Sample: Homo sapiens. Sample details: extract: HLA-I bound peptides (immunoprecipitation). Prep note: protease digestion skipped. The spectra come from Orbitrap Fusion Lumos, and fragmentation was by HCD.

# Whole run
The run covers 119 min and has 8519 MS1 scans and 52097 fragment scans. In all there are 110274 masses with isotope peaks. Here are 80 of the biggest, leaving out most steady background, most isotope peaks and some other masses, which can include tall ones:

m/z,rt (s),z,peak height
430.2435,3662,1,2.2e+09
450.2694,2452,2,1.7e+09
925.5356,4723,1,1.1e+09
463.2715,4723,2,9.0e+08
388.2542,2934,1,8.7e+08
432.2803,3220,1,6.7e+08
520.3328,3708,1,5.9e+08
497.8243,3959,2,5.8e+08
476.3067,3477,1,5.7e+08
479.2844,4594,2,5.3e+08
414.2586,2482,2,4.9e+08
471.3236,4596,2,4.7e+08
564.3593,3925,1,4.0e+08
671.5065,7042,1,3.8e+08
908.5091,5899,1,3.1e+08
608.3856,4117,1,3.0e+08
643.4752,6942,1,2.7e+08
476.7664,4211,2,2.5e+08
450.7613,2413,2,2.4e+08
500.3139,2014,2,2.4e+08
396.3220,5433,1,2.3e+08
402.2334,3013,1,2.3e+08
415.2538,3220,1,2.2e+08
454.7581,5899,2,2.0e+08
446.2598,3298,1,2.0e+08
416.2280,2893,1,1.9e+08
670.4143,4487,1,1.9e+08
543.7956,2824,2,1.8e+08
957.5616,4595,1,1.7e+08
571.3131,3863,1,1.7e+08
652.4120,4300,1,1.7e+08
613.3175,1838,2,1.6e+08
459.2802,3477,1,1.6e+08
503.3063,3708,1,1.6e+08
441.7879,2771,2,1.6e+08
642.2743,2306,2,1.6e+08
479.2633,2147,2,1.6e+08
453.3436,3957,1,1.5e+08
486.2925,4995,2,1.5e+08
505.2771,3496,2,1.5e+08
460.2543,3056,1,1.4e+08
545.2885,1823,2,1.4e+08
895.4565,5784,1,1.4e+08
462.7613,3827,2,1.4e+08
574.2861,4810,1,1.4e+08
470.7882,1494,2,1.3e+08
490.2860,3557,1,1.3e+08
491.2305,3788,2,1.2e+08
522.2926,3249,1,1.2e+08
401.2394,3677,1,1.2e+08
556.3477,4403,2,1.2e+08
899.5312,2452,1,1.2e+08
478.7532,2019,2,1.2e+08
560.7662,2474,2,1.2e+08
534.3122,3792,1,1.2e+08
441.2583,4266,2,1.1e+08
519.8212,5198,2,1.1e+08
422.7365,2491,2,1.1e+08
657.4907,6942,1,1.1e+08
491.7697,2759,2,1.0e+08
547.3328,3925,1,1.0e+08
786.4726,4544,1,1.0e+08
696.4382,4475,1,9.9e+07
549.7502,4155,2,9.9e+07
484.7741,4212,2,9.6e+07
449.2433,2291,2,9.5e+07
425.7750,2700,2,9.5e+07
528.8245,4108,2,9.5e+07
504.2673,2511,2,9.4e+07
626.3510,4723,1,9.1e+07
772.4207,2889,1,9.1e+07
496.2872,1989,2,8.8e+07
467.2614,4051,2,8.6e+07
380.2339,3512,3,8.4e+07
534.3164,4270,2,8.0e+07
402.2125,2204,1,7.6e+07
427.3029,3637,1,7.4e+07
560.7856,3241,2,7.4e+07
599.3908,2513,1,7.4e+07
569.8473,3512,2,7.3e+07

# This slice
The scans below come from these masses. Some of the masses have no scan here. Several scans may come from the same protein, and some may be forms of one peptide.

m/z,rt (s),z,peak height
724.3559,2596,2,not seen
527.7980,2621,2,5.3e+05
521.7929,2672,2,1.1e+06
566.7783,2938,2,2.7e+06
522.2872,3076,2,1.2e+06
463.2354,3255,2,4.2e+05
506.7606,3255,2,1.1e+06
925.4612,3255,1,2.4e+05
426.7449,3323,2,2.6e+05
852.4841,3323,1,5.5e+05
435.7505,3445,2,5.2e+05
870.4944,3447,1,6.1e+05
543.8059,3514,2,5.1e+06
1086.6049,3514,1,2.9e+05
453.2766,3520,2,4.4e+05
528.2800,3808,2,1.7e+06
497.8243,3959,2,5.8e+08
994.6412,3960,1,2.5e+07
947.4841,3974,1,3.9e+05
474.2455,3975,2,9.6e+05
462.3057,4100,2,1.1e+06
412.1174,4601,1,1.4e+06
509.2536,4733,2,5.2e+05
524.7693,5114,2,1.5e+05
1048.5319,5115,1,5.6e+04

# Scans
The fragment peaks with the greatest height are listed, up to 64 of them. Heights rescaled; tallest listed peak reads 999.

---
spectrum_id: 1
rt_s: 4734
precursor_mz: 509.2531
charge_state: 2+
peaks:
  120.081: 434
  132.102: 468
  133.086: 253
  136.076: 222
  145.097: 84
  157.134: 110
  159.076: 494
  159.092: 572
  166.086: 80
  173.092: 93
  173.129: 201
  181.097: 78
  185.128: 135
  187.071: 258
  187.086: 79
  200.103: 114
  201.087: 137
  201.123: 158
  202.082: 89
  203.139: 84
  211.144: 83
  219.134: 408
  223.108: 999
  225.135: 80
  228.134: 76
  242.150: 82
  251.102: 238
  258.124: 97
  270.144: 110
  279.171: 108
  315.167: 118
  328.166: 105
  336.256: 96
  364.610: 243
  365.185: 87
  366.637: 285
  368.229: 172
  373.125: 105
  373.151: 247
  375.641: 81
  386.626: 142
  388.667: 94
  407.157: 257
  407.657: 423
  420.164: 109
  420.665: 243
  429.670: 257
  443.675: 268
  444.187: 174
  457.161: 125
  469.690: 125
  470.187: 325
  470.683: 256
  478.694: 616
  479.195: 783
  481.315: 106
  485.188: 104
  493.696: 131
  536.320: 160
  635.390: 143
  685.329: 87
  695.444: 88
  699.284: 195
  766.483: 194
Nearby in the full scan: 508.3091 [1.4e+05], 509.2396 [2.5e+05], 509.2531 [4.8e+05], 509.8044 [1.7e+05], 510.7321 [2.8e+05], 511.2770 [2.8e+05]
Top hit: DAWAQLNSI
How sure: 0.95
From: Protein SON (SON, P18583)
Ion assignments: 159.092 [immonium W], 159.076 [a2], 132.102 [y1], 219.134 [y2], 187.071 [b2], 373.151 [b3], 444.187 [b4], 201.123 [y2-18], 315.167 [y3-18], 685.329 [b6]

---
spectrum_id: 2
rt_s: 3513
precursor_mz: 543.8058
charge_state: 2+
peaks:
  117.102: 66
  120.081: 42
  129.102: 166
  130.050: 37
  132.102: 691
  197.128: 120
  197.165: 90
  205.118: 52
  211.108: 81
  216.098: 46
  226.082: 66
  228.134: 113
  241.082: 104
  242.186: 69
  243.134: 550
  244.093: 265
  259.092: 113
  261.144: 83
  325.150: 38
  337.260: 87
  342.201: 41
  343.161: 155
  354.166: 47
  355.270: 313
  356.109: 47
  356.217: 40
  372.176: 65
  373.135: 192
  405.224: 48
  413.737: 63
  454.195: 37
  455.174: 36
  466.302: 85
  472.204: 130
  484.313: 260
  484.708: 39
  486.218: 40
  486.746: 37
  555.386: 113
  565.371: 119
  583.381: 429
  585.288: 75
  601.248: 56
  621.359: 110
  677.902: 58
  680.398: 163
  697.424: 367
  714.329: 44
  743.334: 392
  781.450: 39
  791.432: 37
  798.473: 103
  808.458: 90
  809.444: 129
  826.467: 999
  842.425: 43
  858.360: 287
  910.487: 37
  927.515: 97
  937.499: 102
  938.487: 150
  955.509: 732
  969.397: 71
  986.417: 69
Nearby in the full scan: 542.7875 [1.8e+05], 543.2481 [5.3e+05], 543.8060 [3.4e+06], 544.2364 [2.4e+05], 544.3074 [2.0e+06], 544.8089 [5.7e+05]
Top hit: KLIEVNEEL
How sure: 0.99
From: Small leucine-rich protein 1 (SMLR1, H3BR10)
Ion assignments: 826.467 [b7], 955.509 [b8], 132.102 [y1], 243.134 [y2-18], 583.381 [b5], 697.424 [b6], 355.270 [b3], 244.093 [int(NE)], 484.313 [b4], 373.135 [int(NEE)], 680.398 [b6-17], 343.161 [int(EVN)], 938.487 [b8-17], 472.204 [int(EVNE)], 809.444 [b7-17], 565.371 [b5-18], 259.092 [int(EE)], 555.386 [a5], 241.082 [int(EE-18)], 798.473 [a7], 937.499 [b8-18], 927.515 [a8], 808.458 [b7-18], 337.260 [b3-18], 466.302 [b4-18], 261.144 [y2], 585.288 [y5-18], 242.186 [b2], 226.082 [int(NE-18)], 372.176 [y3-18], 413.737 [b7^2], 405.224 [b7-17^2], 216.098 [int(NE-28)], 714.329 [y6-18], 342.201 [int(IEV)], 486.218 [y4-18], 356.217 [int(LIE)], 325.150 [int(EVN-18)]

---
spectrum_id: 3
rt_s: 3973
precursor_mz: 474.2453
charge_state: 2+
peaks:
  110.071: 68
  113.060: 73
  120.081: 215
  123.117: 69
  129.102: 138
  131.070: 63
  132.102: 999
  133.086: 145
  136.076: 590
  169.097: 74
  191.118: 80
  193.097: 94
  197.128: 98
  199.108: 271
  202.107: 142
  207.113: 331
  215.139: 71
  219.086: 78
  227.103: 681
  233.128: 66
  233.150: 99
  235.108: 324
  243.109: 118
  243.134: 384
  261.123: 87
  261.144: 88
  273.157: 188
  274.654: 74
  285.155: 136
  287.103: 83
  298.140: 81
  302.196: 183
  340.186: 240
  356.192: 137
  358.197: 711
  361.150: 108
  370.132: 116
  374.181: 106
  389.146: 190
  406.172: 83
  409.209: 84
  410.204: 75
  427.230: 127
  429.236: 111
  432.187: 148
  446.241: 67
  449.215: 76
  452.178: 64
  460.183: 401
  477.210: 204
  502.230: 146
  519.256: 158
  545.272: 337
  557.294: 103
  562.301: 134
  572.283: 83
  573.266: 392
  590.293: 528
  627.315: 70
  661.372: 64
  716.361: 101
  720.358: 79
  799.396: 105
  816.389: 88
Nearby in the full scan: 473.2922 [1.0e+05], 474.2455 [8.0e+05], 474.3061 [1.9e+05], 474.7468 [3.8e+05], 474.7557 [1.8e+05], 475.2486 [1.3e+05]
Top hit: YAIGNAPEL
How sure: 0.95
From: Ubiquitin carboxyl-terminal hydrolase BAP1 (BAP1, Q92560)
Ion assignments: 132.102 [y1], 358.197 [y3], 227.103 [int(PE)], 136.076 [immonium Y], 590.293 [b6], 573.266 [b6-17], 243.134 [y2-18], 207.113 [a2], 235.108 [b2], 199.108 [int(PE-28)], 340.186 [y3-18], 519.256 [b5], 502.230 [b5-17], 356.192 [int(AIGN)], 285.155 [int(IGN)], 562.301 [a6], 243.109 [int(GNA)], 429.236 [y4], 261.144 [y2], 816.389 [b8], 572.283 [b6-18], 298.140 [int(APE)], 169.097 [int(AP)]

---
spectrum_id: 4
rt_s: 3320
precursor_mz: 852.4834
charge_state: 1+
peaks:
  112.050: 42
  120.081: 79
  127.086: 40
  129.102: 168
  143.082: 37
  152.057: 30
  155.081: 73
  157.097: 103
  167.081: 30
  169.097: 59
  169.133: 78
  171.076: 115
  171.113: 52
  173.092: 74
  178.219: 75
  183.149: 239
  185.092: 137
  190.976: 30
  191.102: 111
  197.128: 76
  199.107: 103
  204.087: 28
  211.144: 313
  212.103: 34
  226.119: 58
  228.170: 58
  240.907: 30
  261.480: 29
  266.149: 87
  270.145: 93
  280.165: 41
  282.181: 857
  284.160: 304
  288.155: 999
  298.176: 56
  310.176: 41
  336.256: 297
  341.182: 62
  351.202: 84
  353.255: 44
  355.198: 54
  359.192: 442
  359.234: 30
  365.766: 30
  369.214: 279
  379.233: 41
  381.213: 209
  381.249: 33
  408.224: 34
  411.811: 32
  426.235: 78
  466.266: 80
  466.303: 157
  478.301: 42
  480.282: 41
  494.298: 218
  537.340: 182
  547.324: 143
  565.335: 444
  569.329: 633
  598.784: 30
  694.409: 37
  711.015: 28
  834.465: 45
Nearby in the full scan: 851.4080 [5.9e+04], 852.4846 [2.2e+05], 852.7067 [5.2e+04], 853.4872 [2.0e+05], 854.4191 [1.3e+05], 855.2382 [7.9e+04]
Top hit: SPVPIAPTA
How sure: 0.99
From: Eukaryotic translation initiation factor 4 gamma 1 (EIF4G1, Q04637)
Ion assignments: 288.155 [y3], 282.181 [int(PIA)], 569.329 [y6], 565.335 [b6], 359.192 [y4], 211.144 [int(PI)], 284.160 [b3], 183.149 [int(PI-28)], 494.298 [b5], 381.213 [b4], 537.340 [a6], 466.303 [a5], 547.324 [b6-18], 185.092 [b2], 191.102 [y2], 199.107 [int(PT)], 157.097 [a2], 270.145 [y3-18], 169.133 [int(PV-28)], 197.128 [int(PV)], 173.092 [y2-18], 341.182 [y4-18], 169.097 [int(AP)], 171.113 [int(PT-28)], 834.465 [precursor-18], 478.301 [int(PVPIA)], 480.282 [int(PIAPT)], 379.233 [int(PIAP)], 381.249 [int(VPIA)]

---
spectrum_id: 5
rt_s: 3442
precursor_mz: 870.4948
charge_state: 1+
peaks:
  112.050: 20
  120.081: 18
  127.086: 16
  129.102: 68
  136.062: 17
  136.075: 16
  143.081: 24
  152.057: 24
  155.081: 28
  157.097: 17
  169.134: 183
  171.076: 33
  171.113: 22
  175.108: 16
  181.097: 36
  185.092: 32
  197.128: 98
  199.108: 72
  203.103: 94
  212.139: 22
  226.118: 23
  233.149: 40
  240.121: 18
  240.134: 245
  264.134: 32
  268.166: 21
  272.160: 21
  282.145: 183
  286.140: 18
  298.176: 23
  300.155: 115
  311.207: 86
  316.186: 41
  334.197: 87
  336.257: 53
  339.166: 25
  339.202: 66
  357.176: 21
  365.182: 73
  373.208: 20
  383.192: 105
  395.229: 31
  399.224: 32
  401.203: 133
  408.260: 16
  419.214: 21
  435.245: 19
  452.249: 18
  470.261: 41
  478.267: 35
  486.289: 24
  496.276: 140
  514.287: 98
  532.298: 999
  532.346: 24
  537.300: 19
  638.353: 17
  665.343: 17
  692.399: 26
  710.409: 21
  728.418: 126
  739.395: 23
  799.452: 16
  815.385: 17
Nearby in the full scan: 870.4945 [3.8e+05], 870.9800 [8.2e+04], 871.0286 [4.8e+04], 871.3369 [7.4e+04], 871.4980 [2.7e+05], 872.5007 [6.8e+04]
Top hit: AAPVPTTTL
How sure: 0.99
From: Protein SON (SON, P18583)
Ion assignments: 532.298 [y5], 240.134 [b3], 169.134 [int(PV-28)], 282.145 [int(PTT-18)], 496.276 [int(PVPTT)], 401.203 [int(PTTT)], 728.418 [y7], 300.155 [int(PTT)], 197.128 [int(PV)], 514.287 [y5-18], 203.103 [int(TT)], 334.197 [y3], 311.207 [a4], 199.108 [int(PT)], 339.202 [b4], 316.186 [y3-18], 233.149 [y2], 181.097 [int(PT-18)], 185.092 [int(TT-18)], 399.224 [int(VPTT)], 395.229 [int(PVPT)], 143.081 [b2], 298.176 [int(VPT)], 739.395 [b8], 171.113 [int(PT-28)], 212.139 [a3], 710.409 [y7-18], 268.166 [int(APV)], 537.300 [b6], 435.245 [y4], 638.353 [b7], 799.452 [y8], 175.108 [int(TT-28)]

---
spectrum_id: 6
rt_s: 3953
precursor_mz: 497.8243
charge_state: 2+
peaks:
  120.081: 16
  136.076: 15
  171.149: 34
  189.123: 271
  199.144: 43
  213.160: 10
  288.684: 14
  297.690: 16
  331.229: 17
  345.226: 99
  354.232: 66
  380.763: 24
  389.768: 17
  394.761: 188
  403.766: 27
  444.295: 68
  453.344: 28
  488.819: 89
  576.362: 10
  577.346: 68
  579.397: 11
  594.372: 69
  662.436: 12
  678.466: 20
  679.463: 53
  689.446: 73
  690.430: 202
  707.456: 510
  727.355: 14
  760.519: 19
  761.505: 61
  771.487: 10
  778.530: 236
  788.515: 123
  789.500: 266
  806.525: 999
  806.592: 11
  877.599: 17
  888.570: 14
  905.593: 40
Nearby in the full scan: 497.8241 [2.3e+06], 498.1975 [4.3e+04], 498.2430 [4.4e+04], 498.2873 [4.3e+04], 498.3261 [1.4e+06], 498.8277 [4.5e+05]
Top hit: QPRVLLVVA
How sure: 0.99
From: Apolipoprotein C-III (APOC3, P02656)
Ion assignments: 806.525 [b7], 707.456 [b6], 189.123 [y2], 789.500 [b7-17], 778.530 [a7], 690.430 [b6-17], 394.761 [b7-18^2], 788.515 [b7-18], 345.226 [b6-18^2], 488.819 [precursor-18^2], 689.446 [b6-18], 594.372 [b5], 577.346 [b5-17], 444.295 [b8-18^2], 354.232 [b6^2], 679.463 [a6], 199.144 [int(VV)], 905.593 [b8], 171.149 [int(VV-28)], 403.766 [b7^2], 678.466 [int(PRVLLV)], 877.599 [a8], 297.690 [b5^2], 288.684 [b5-18^2], 888.570 [b8-17], 579.397 [int(PRVLL)], 576.362 [b5-18], 213.160 [int(VL)]

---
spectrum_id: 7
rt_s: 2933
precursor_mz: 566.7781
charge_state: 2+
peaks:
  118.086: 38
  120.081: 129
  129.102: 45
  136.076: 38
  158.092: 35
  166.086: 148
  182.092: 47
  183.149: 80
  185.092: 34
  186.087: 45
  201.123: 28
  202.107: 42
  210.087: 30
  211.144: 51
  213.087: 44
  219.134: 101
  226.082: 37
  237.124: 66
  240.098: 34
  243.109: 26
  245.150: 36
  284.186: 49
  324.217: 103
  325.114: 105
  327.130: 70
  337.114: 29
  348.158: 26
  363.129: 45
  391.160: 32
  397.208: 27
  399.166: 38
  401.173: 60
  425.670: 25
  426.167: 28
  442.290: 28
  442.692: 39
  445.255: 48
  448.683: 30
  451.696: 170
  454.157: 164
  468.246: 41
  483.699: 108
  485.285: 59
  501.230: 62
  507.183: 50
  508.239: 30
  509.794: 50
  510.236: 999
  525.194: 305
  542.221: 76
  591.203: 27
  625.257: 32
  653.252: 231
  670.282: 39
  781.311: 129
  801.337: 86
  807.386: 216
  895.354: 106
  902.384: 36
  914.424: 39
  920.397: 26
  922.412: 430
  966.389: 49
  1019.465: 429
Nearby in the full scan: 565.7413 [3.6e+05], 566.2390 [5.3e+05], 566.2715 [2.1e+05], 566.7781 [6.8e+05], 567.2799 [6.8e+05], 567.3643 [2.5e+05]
Top hit: no confident match

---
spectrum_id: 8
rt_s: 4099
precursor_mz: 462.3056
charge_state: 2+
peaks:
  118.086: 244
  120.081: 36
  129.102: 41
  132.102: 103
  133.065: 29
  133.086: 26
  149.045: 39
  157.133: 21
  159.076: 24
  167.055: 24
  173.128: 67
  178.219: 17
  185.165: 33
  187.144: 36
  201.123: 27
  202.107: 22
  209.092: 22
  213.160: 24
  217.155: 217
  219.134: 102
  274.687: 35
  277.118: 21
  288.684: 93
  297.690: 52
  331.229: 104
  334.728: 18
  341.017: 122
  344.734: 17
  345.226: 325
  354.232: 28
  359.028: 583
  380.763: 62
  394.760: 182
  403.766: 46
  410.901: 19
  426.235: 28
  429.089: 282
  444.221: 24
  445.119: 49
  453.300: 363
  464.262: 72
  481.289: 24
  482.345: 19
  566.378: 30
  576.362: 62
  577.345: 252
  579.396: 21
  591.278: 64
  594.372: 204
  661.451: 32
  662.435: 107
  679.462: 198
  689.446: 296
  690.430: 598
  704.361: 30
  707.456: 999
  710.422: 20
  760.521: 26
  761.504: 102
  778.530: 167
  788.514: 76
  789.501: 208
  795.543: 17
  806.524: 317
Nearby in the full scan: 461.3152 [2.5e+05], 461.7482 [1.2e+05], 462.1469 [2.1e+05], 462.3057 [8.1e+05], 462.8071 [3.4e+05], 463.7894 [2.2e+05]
Relative to scan 6, the neutral mass is about 71.04 Da lighter. The peaks in common include scan 6's b5, b5^2, b6, b6^2, b7 and b7^2. Shifted by that mass: scan 6's y2 to 118.086 (y1 here).
Top hit: QPRVLLVV
How sure: 0.85
From: Apolipoprotein C-III (APOC3, P02656)
Ion assignments: 707.456 [b6], 690.430 [b6-17], 453.300 [precursor-18^2], 345.226 [b6-18^2], 806.524 [b7], 689.446 [b6-18], 577.345 [b5-17], 118.086 [y1], 217.155 [y2], 789.501 [b7-17], 594.372 [b5], 679.462 [a6], 394.760 [b7-18^2], 778.530 [a7], 288.684 [b5-18^2], 788.514 [b7-18], 464.262 [b4-17], 576.362 [b5-18], 297.690 [b5^2], 403.766 [b7^2], 185.165 [int(VL-28)], 566.378 [a5], 354.232 [b6^2], 213.160 [int(VL)], 481.289 [b4], 209.092 [b2-17], 579.396 [int(PRVLL)], 482.345 [int(RVLL)], 795.543 [y7]

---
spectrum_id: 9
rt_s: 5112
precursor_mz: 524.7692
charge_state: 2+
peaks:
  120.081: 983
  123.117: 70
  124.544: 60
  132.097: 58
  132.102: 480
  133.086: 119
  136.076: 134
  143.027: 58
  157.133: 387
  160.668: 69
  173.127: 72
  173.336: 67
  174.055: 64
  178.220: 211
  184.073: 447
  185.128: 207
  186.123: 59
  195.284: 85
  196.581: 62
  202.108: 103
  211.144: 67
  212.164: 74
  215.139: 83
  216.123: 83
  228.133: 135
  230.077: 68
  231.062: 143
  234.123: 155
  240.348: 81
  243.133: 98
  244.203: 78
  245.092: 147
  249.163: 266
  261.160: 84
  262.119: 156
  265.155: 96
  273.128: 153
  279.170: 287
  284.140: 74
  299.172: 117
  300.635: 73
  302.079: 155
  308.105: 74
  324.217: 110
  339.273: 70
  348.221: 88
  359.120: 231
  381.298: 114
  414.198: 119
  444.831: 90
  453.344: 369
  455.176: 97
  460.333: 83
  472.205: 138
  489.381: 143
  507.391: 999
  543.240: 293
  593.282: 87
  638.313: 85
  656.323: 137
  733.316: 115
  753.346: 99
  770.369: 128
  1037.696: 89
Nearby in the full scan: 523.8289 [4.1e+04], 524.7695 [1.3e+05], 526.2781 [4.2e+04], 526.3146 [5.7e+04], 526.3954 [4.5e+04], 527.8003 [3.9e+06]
Top hit: ALNDEINFL
How sure: 0.99
From: Keratin, type II cytoskeletal 7 (KRT7, P08729) (or a close relative)
Ion assignments: 120.081 [immonium F], 132.102 [y1], 157.133 [a2], 543.240 [b5], 279.170 [y2], 359.120 [int(NDE)], 185.128 [b2], 472.205 [int(LNDE)], 656.323 [b6], 770.369 [b7], 414.198 [b4], 299.172 [b3], 753.346 [b7-17], 638.313 [b6-18], 261.160 [y2-18]

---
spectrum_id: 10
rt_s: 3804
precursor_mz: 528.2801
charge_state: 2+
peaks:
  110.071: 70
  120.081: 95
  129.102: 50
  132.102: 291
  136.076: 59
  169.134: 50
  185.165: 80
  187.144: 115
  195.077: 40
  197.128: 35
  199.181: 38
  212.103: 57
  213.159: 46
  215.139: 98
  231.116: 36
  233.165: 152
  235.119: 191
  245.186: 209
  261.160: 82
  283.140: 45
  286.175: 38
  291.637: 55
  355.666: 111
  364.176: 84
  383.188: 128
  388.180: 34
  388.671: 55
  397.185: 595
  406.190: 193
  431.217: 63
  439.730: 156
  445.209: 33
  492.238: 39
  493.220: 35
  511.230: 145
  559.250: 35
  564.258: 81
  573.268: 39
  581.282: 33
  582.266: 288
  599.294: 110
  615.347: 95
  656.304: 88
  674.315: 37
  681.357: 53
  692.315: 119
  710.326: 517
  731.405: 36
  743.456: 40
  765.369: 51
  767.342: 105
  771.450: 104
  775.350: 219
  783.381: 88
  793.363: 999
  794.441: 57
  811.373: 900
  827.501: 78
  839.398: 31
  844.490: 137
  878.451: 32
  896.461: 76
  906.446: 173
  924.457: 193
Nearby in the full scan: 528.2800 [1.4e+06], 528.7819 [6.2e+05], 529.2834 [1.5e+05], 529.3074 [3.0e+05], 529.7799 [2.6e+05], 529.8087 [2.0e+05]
Top hit: HPFEAQTLI
How sure: 0.99
From: Periodic tryptophan protein 1 homolog (PWP1, Q13610)
Ion assignments: 793.363 [b7-18], 811.373 [b7], 397.185 [b7-18^2], 710.326 [b6], 132.102 [y1], 582.266 [b5], 245.186 [y2], 924.457 [b8], 406.190 [b7^2], 235.119 [b2], 906.446 [b8-18], 511.230 [b4], 692.315 [b6-18], 187.144 [int(TL-28)], 355.666 [b6^2], 215.139 [int(TL)], 120.081 [immonium F], 783.381 [a7], 364.176 [b3-18], 564.258 [b5-18], 896.461 [a8], 110.071 [immonium H], 291.637 [b5^2], 573.268 [int(PFEAQ)], 674.315 [int(PFEAQT)], 493.220 [b4-18], 197.128 [int(TL-18)], 445.209 [int(PFEA)]

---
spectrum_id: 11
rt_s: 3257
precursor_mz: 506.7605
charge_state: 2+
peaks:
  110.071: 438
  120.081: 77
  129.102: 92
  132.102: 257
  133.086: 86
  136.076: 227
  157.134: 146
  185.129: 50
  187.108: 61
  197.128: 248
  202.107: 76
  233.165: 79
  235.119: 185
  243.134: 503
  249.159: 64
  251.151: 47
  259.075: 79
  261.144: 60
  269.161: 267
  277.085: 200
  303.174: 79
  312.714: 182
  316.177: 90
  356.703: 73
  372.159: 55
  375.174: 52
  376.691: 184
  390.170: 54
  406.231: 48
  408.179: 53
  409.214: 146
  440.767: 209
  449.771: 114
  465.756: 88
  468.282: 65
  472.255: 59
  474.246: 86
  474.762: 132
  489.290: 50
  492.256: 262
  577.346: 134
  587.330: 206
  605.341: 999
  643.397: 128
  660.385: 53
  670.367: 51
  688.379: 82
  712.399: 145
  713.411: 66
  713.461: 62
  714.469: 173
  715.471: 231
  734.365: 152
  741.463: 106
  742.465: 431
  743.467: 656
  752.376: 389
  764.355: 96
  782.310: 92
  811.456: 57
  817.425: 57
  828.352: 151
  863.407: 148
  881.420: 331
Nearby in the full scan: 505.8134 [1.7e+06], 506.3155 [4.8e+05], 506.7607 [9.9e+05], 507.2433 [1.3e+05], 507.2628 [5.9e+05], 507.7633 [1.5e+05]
Top hit: HPVSALM[Oxidation]EI
How sure: 0.99
From: Protein SON (SON, P18583)
Ion assignments: 605.341 [b6], 243.134 [y2-18], 110.071 [immonium H], 752.376 [b7], 881.420 [b8], 492.256 [b5], 132.102 [y1], 197.128 [int(PV)], 587.330 [b6-18], 277.085 [int(M[Oxidation]E)], 235.119 [b2], 376.691 [b7^2], 734.365 [b7-18], 863.407 [b8-18], 157.134 [int(AL-28)], 577.346 [a6], 474.762 [precursor-64^2], 316.177 [b3-18], 474.246 [b5-18], 688.379 [b7-64], 303.174 [b6^2], 259.075 [int(M[Oxidation]E-18)], 202.107 [b4-18^2], 468.282 [int(PVSAL)], 187.108 [int(VS)], 261.144 [y2], 817.425 [b8-64], 811.456 [y8-64], 390.170 [y3-18], 408.179 [y3], 185.129 [int(AL)]

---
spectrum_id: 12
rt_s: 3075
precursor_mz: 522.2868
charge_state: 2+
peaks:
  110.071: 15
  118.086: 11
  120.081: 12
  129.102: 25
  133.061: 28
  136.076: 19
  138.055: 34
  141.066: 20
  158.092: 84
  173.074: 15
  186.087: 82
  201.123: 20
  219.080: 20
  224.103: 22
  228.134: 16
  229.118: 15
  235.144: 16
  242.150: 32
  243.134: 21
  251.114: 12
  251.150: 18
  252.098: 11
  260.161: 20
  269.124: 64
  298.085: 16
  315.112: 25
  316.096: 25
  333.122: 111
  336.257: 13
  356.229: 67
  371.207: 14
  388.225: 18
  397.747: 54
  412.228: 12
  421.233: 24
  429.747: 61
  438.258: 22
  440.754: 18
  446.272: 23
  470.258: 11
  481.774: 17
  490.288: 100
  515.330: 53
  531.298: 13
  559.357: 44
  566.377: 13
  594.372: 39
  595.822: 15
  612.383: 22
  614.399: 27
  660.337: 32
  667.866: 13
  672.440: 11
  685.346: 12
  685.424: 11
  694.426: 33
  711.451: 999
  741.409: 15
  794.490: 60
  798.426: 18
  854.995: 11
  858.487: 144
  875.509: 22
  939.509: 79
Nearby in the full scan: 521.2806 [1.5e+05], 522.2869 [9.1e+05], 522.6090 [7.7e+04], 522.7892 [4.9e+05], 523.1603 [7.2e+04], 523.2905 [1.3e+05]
Top hit: NAM[Oxidation]PVRLQV
How sure: 0.99
From: Carbohydrate sulfotransferase 15 (CHST15, Q7LFX5)
Ion assignments: 711.451 [y6], 858.487 [y7], 333.122 [b3], 490.288 [precursor-64^2], 158.092 [a2], 186.087 [b2], 356.229 [y6^2], 269.124 [b3-64], 429.747 [y7^2], 794.490 [y7-64], 397.747 [y7-64^2], 515.330 [y4], 594.372 [int(PVRLQ)], 694.426 [y6-17], 242.150 [int(LQ)], 614.399 [y5], 315.112 [b3-18], 316.096 [b3-17], 421.233 [y7-17^2], 219.080 [int(AM[Oxidation])], 798.426 [b7], 228.134 [y2-18], 229.118 [y2-17], 685.346 [b6], 118.086 [y1]

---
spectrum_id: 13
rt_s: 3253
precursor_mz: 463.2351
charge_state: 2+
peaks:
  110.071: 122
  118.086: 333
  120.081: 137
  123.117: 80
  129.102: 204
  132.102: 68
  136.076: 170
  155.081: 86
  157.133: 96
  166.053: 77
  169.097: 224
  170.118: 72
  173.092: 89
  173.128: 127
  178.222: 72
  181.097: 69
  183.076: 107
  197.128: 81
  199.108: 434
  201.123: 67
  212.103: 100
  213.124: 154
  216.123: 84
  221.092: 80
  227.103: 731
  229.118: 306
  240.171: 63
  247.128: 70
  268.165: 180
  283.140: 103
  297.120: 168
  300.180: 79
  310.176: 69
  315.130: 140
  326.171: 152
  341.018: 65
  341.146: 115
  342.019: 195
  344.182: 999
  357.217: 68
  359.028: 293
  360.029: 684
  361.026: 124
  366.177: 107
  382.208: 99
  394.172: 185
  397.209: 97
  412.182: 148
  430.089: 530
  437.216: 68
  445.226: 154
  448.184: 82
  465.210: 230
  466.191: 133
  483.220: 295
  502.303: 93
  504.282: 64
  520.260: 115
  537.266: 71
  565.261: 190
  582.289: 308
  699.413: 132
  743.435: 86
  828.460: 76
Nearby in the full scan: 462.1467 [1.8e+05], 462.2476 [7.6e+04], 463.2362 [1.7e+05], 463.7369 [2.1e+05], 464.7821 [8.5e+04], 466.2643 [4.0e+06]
Top hit: EANPAVPEV
How sure: 0.99
From: Eukaryotic translation initiation factor 4 gamma 1 (EIF4G1, Q04637)
Ion assignments: 344.182 [y3], 118.086 [y1], 582.289 [b6], 229.118 [y2-18], 483.220 [b5], 465.210 [b5-18], 565.261 [b6-17], 394.172 [b4-18], 268.165 [int(PAV)], 297.120 [b3-18], 326.171 [y3-18], 412.182 [b4], 315.130 [b3], 466.191 [b5-17], 183.076 [b2-18], 283.140 [int(ANP)], 382.208 [int(NPAV)], 397.209 [int(AVPE)], 173.092 [a2], 247.128 [y2]

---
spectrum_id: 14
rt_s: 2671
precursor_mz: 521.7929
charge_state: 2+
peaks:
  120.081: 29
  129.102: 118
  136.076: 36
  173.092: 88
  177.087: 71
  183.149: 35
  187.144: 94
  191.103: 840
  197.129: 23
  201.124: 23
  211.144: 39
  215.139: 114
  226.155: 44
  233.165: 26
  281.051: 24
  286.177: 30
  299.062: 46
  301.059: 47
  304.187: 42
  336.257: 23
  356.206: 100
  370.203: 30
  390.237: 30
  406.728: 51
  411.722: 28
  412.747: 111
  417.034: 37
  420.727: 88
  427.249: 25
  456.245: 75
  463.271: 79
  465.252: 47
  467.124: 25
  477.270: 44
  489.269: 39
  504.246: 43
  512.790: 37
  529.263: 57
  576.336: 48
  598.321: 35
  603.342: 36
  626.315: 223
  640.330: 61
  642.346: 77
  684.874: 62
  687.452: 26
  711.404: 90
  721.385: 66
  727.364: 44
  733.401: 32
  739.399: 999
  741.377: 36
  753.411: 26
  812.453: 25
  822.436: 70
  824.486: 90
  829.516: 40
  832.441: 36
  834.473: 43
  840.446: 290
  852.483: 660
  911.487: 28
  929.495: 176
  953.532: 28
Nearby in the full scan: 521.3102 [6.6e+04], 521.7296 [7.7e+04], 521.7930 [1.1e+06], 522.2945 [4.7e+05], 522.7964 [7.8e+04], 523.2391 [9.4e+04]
Top hit: IPKEDGVITA
How sure: 0.99
From: WD repeat and FYVE domain-containing protein 1 (WDFY1, Q8IWB7)
Ion assignments: 739.399 [b7], 191.103 [y2], 852.483 [b8], 626.315 [int(PKEDGV)], 929.495 [y9], 215.139 [int(IT)], 187.144 [int(IT-28)], 824.486 [a8], 711.404 [a7], 173.092 [y2-18], 456.245 [y9-18^2], 721.385 [b7-18], 640.330 [b6], 465.252 [y9^2], 226.155 [int(PK)], 477.270 [b9^2], 834.473 [b8-18], 304.187 [y3], 211.144 [b2], 512.790 [precursor-18^2], 832.441 [y8], 183.149 [a2], 370.203 [b7^2], 286.177 [y3-18], 911.487 [y9-18], 953.532 [b9], 197.129 [int(IT-18)]

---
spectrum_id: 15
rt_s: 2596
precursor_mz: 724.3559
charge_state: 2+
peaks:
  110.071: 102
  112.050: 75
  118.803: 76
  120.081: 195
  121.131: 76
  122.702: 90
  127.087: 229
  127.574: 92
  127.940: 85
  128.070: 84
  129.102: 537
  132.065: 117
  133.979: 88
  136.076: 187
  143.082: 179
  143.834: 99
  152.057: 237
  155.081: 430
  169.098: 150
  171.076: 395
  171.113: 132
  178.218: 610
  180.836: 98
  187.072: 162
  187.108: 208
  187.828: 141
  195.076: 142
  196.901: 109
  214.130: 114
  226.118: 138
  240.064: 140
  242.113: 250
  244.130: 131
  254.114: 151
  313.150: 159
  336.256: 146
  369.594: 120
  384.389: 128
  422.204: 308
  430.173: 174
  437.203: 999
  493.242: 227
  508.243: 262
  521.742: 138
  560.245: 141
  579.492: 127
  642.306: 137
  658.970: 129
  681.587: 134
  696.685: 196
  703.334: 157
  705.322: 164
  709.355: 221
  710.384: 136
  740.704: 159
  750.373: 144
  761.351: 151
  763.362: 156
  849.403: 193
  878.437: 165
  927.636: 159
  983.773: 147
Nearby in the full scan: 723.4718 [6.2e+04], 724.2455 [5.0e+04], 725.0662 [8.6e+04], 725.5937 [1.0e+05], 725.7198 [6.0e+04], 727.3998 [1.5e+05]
Top hit: no confident match

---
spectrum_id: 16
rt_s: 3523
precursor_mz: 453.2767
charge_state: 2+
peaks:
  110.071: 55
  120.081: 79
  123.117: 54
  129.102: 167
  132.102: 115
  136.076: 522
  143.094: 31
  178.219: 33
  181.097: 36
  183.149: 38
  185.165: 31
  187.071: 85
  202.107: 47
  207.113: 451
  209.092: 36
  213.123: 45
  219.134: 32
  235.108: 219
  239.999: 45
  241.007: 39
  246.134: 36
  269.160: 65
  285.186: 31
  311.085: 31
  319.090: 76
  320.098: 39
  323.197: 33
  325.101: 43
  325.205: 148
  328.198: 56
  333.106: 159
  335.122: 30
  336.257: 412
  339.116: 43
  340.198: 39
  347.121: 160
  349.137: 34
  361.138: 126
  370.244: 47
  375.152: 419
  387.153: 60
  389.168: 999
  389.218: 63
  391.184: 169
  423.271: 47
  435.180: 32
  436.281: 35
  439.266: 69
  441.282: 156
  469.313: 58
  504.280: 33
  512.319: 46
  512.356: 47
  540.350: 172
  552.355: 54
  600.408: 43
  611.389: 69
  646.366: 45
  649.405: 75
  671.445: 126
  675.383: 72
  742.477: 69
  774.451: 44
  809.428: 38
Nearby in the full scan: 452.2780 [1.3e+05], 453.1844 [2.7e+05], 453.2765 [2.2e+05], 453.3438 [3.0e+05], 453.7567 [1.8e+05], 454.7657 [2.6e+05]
Top hit: YAAGAKLVL
How sure: 0.95
From: Dehydrogenase/reductase SDR family member 7B (DHRS7B, Q6IAN0)
Ion assignments: 136.076 [immonium Y], 207.113 [a2], 235.108 [b2], 671.445 [y7], 132.102 [y1], 675.383 [b7], 742.477 [y8], 328.198 [int(AGAK)], 370.244 [int(GAKL)], 774.451 [b8], 600.408 [y6]

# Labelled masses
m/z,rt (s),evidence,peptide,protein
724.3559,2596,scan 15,not assigned,-
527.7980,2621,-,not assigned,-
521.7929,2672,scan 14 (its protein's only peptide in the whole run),IPKEDGVITA,WDFY1 (rests on one peptide)
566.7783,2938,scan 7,not assigned,-
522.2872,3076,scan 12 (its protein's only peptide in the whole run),NAM[Oxidation]PVRLQV,CHST15 (rests on one peptide)
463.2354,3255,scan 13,EANPAVPEV,EIF4G1
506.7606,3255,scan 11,HPVSALM[Oxidation]EI,SON
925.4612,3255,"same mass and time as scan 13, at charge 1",EANPAVPEV,EIF4G1
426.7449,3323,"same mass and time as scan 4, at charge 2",SPVPIAPTA,EIF4G1
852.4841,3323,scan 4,SPVPIAPTA,EIF4G1
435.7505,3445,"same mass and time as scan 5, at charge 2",AAPVPTTTL,SON
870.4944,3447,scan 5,AAPVPTTTL,SON
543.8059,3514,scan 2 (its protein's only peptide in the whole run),KLIEVNEEL,SMLR1 (rests on one peptide)
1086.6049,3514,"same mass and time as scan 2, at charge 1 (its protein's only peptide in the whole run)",KLIEVNEEL,SMLR1 (rests on one peptide)
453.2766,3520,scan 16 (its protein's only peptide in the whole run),YAAGAKLVL,DHRS7B (rests on one peptide)
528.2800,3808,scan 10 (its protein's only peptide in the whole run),HPFEAQTLI,PWP1 (rests on one peptide)
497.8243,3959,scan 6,QPRVLLVVA,APOC3
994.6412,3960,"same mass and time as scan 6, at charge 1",QPRVLLVVA,APOC3
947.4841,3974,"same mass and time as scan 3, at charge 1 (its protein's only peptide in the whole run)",YAIGNAPEL,BAP1 (rests on one peptide)
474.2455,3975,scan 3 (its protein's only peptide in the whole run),YAIGNAPEL,BAP1 (rests on one peptide)
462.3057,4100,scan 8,QPRVLLVV,APOC3
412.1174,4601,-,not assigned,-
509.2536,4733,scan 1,DAWAQLNSI,SON
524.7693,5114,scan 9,ALNDEINFL,KRT7 (or a close relative)
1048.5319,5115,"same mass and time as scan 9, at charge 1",ALNDEINFL,KRT7 (or a close relative)

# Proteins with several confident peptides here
- Scans 1, 5 and 11: 3 peptides of Protein SON (SON, P18583). These scans cover residues 247-255, 2258-2266 and 2371-2379 of its 2426 residues.
- Scans 4 and 13: 2 peptides of Eukaryotic translation initiation factor 4 gamma 1 (EIF4G1, Q04637). These scans cover residues 390-398 and 536-544 of its 1599 residues.
- Scans 6 and 8: 2 peptides of Apolipoprotein C-III (APOC3, P02656). These scans cover residues 2-10 of its 99 residues.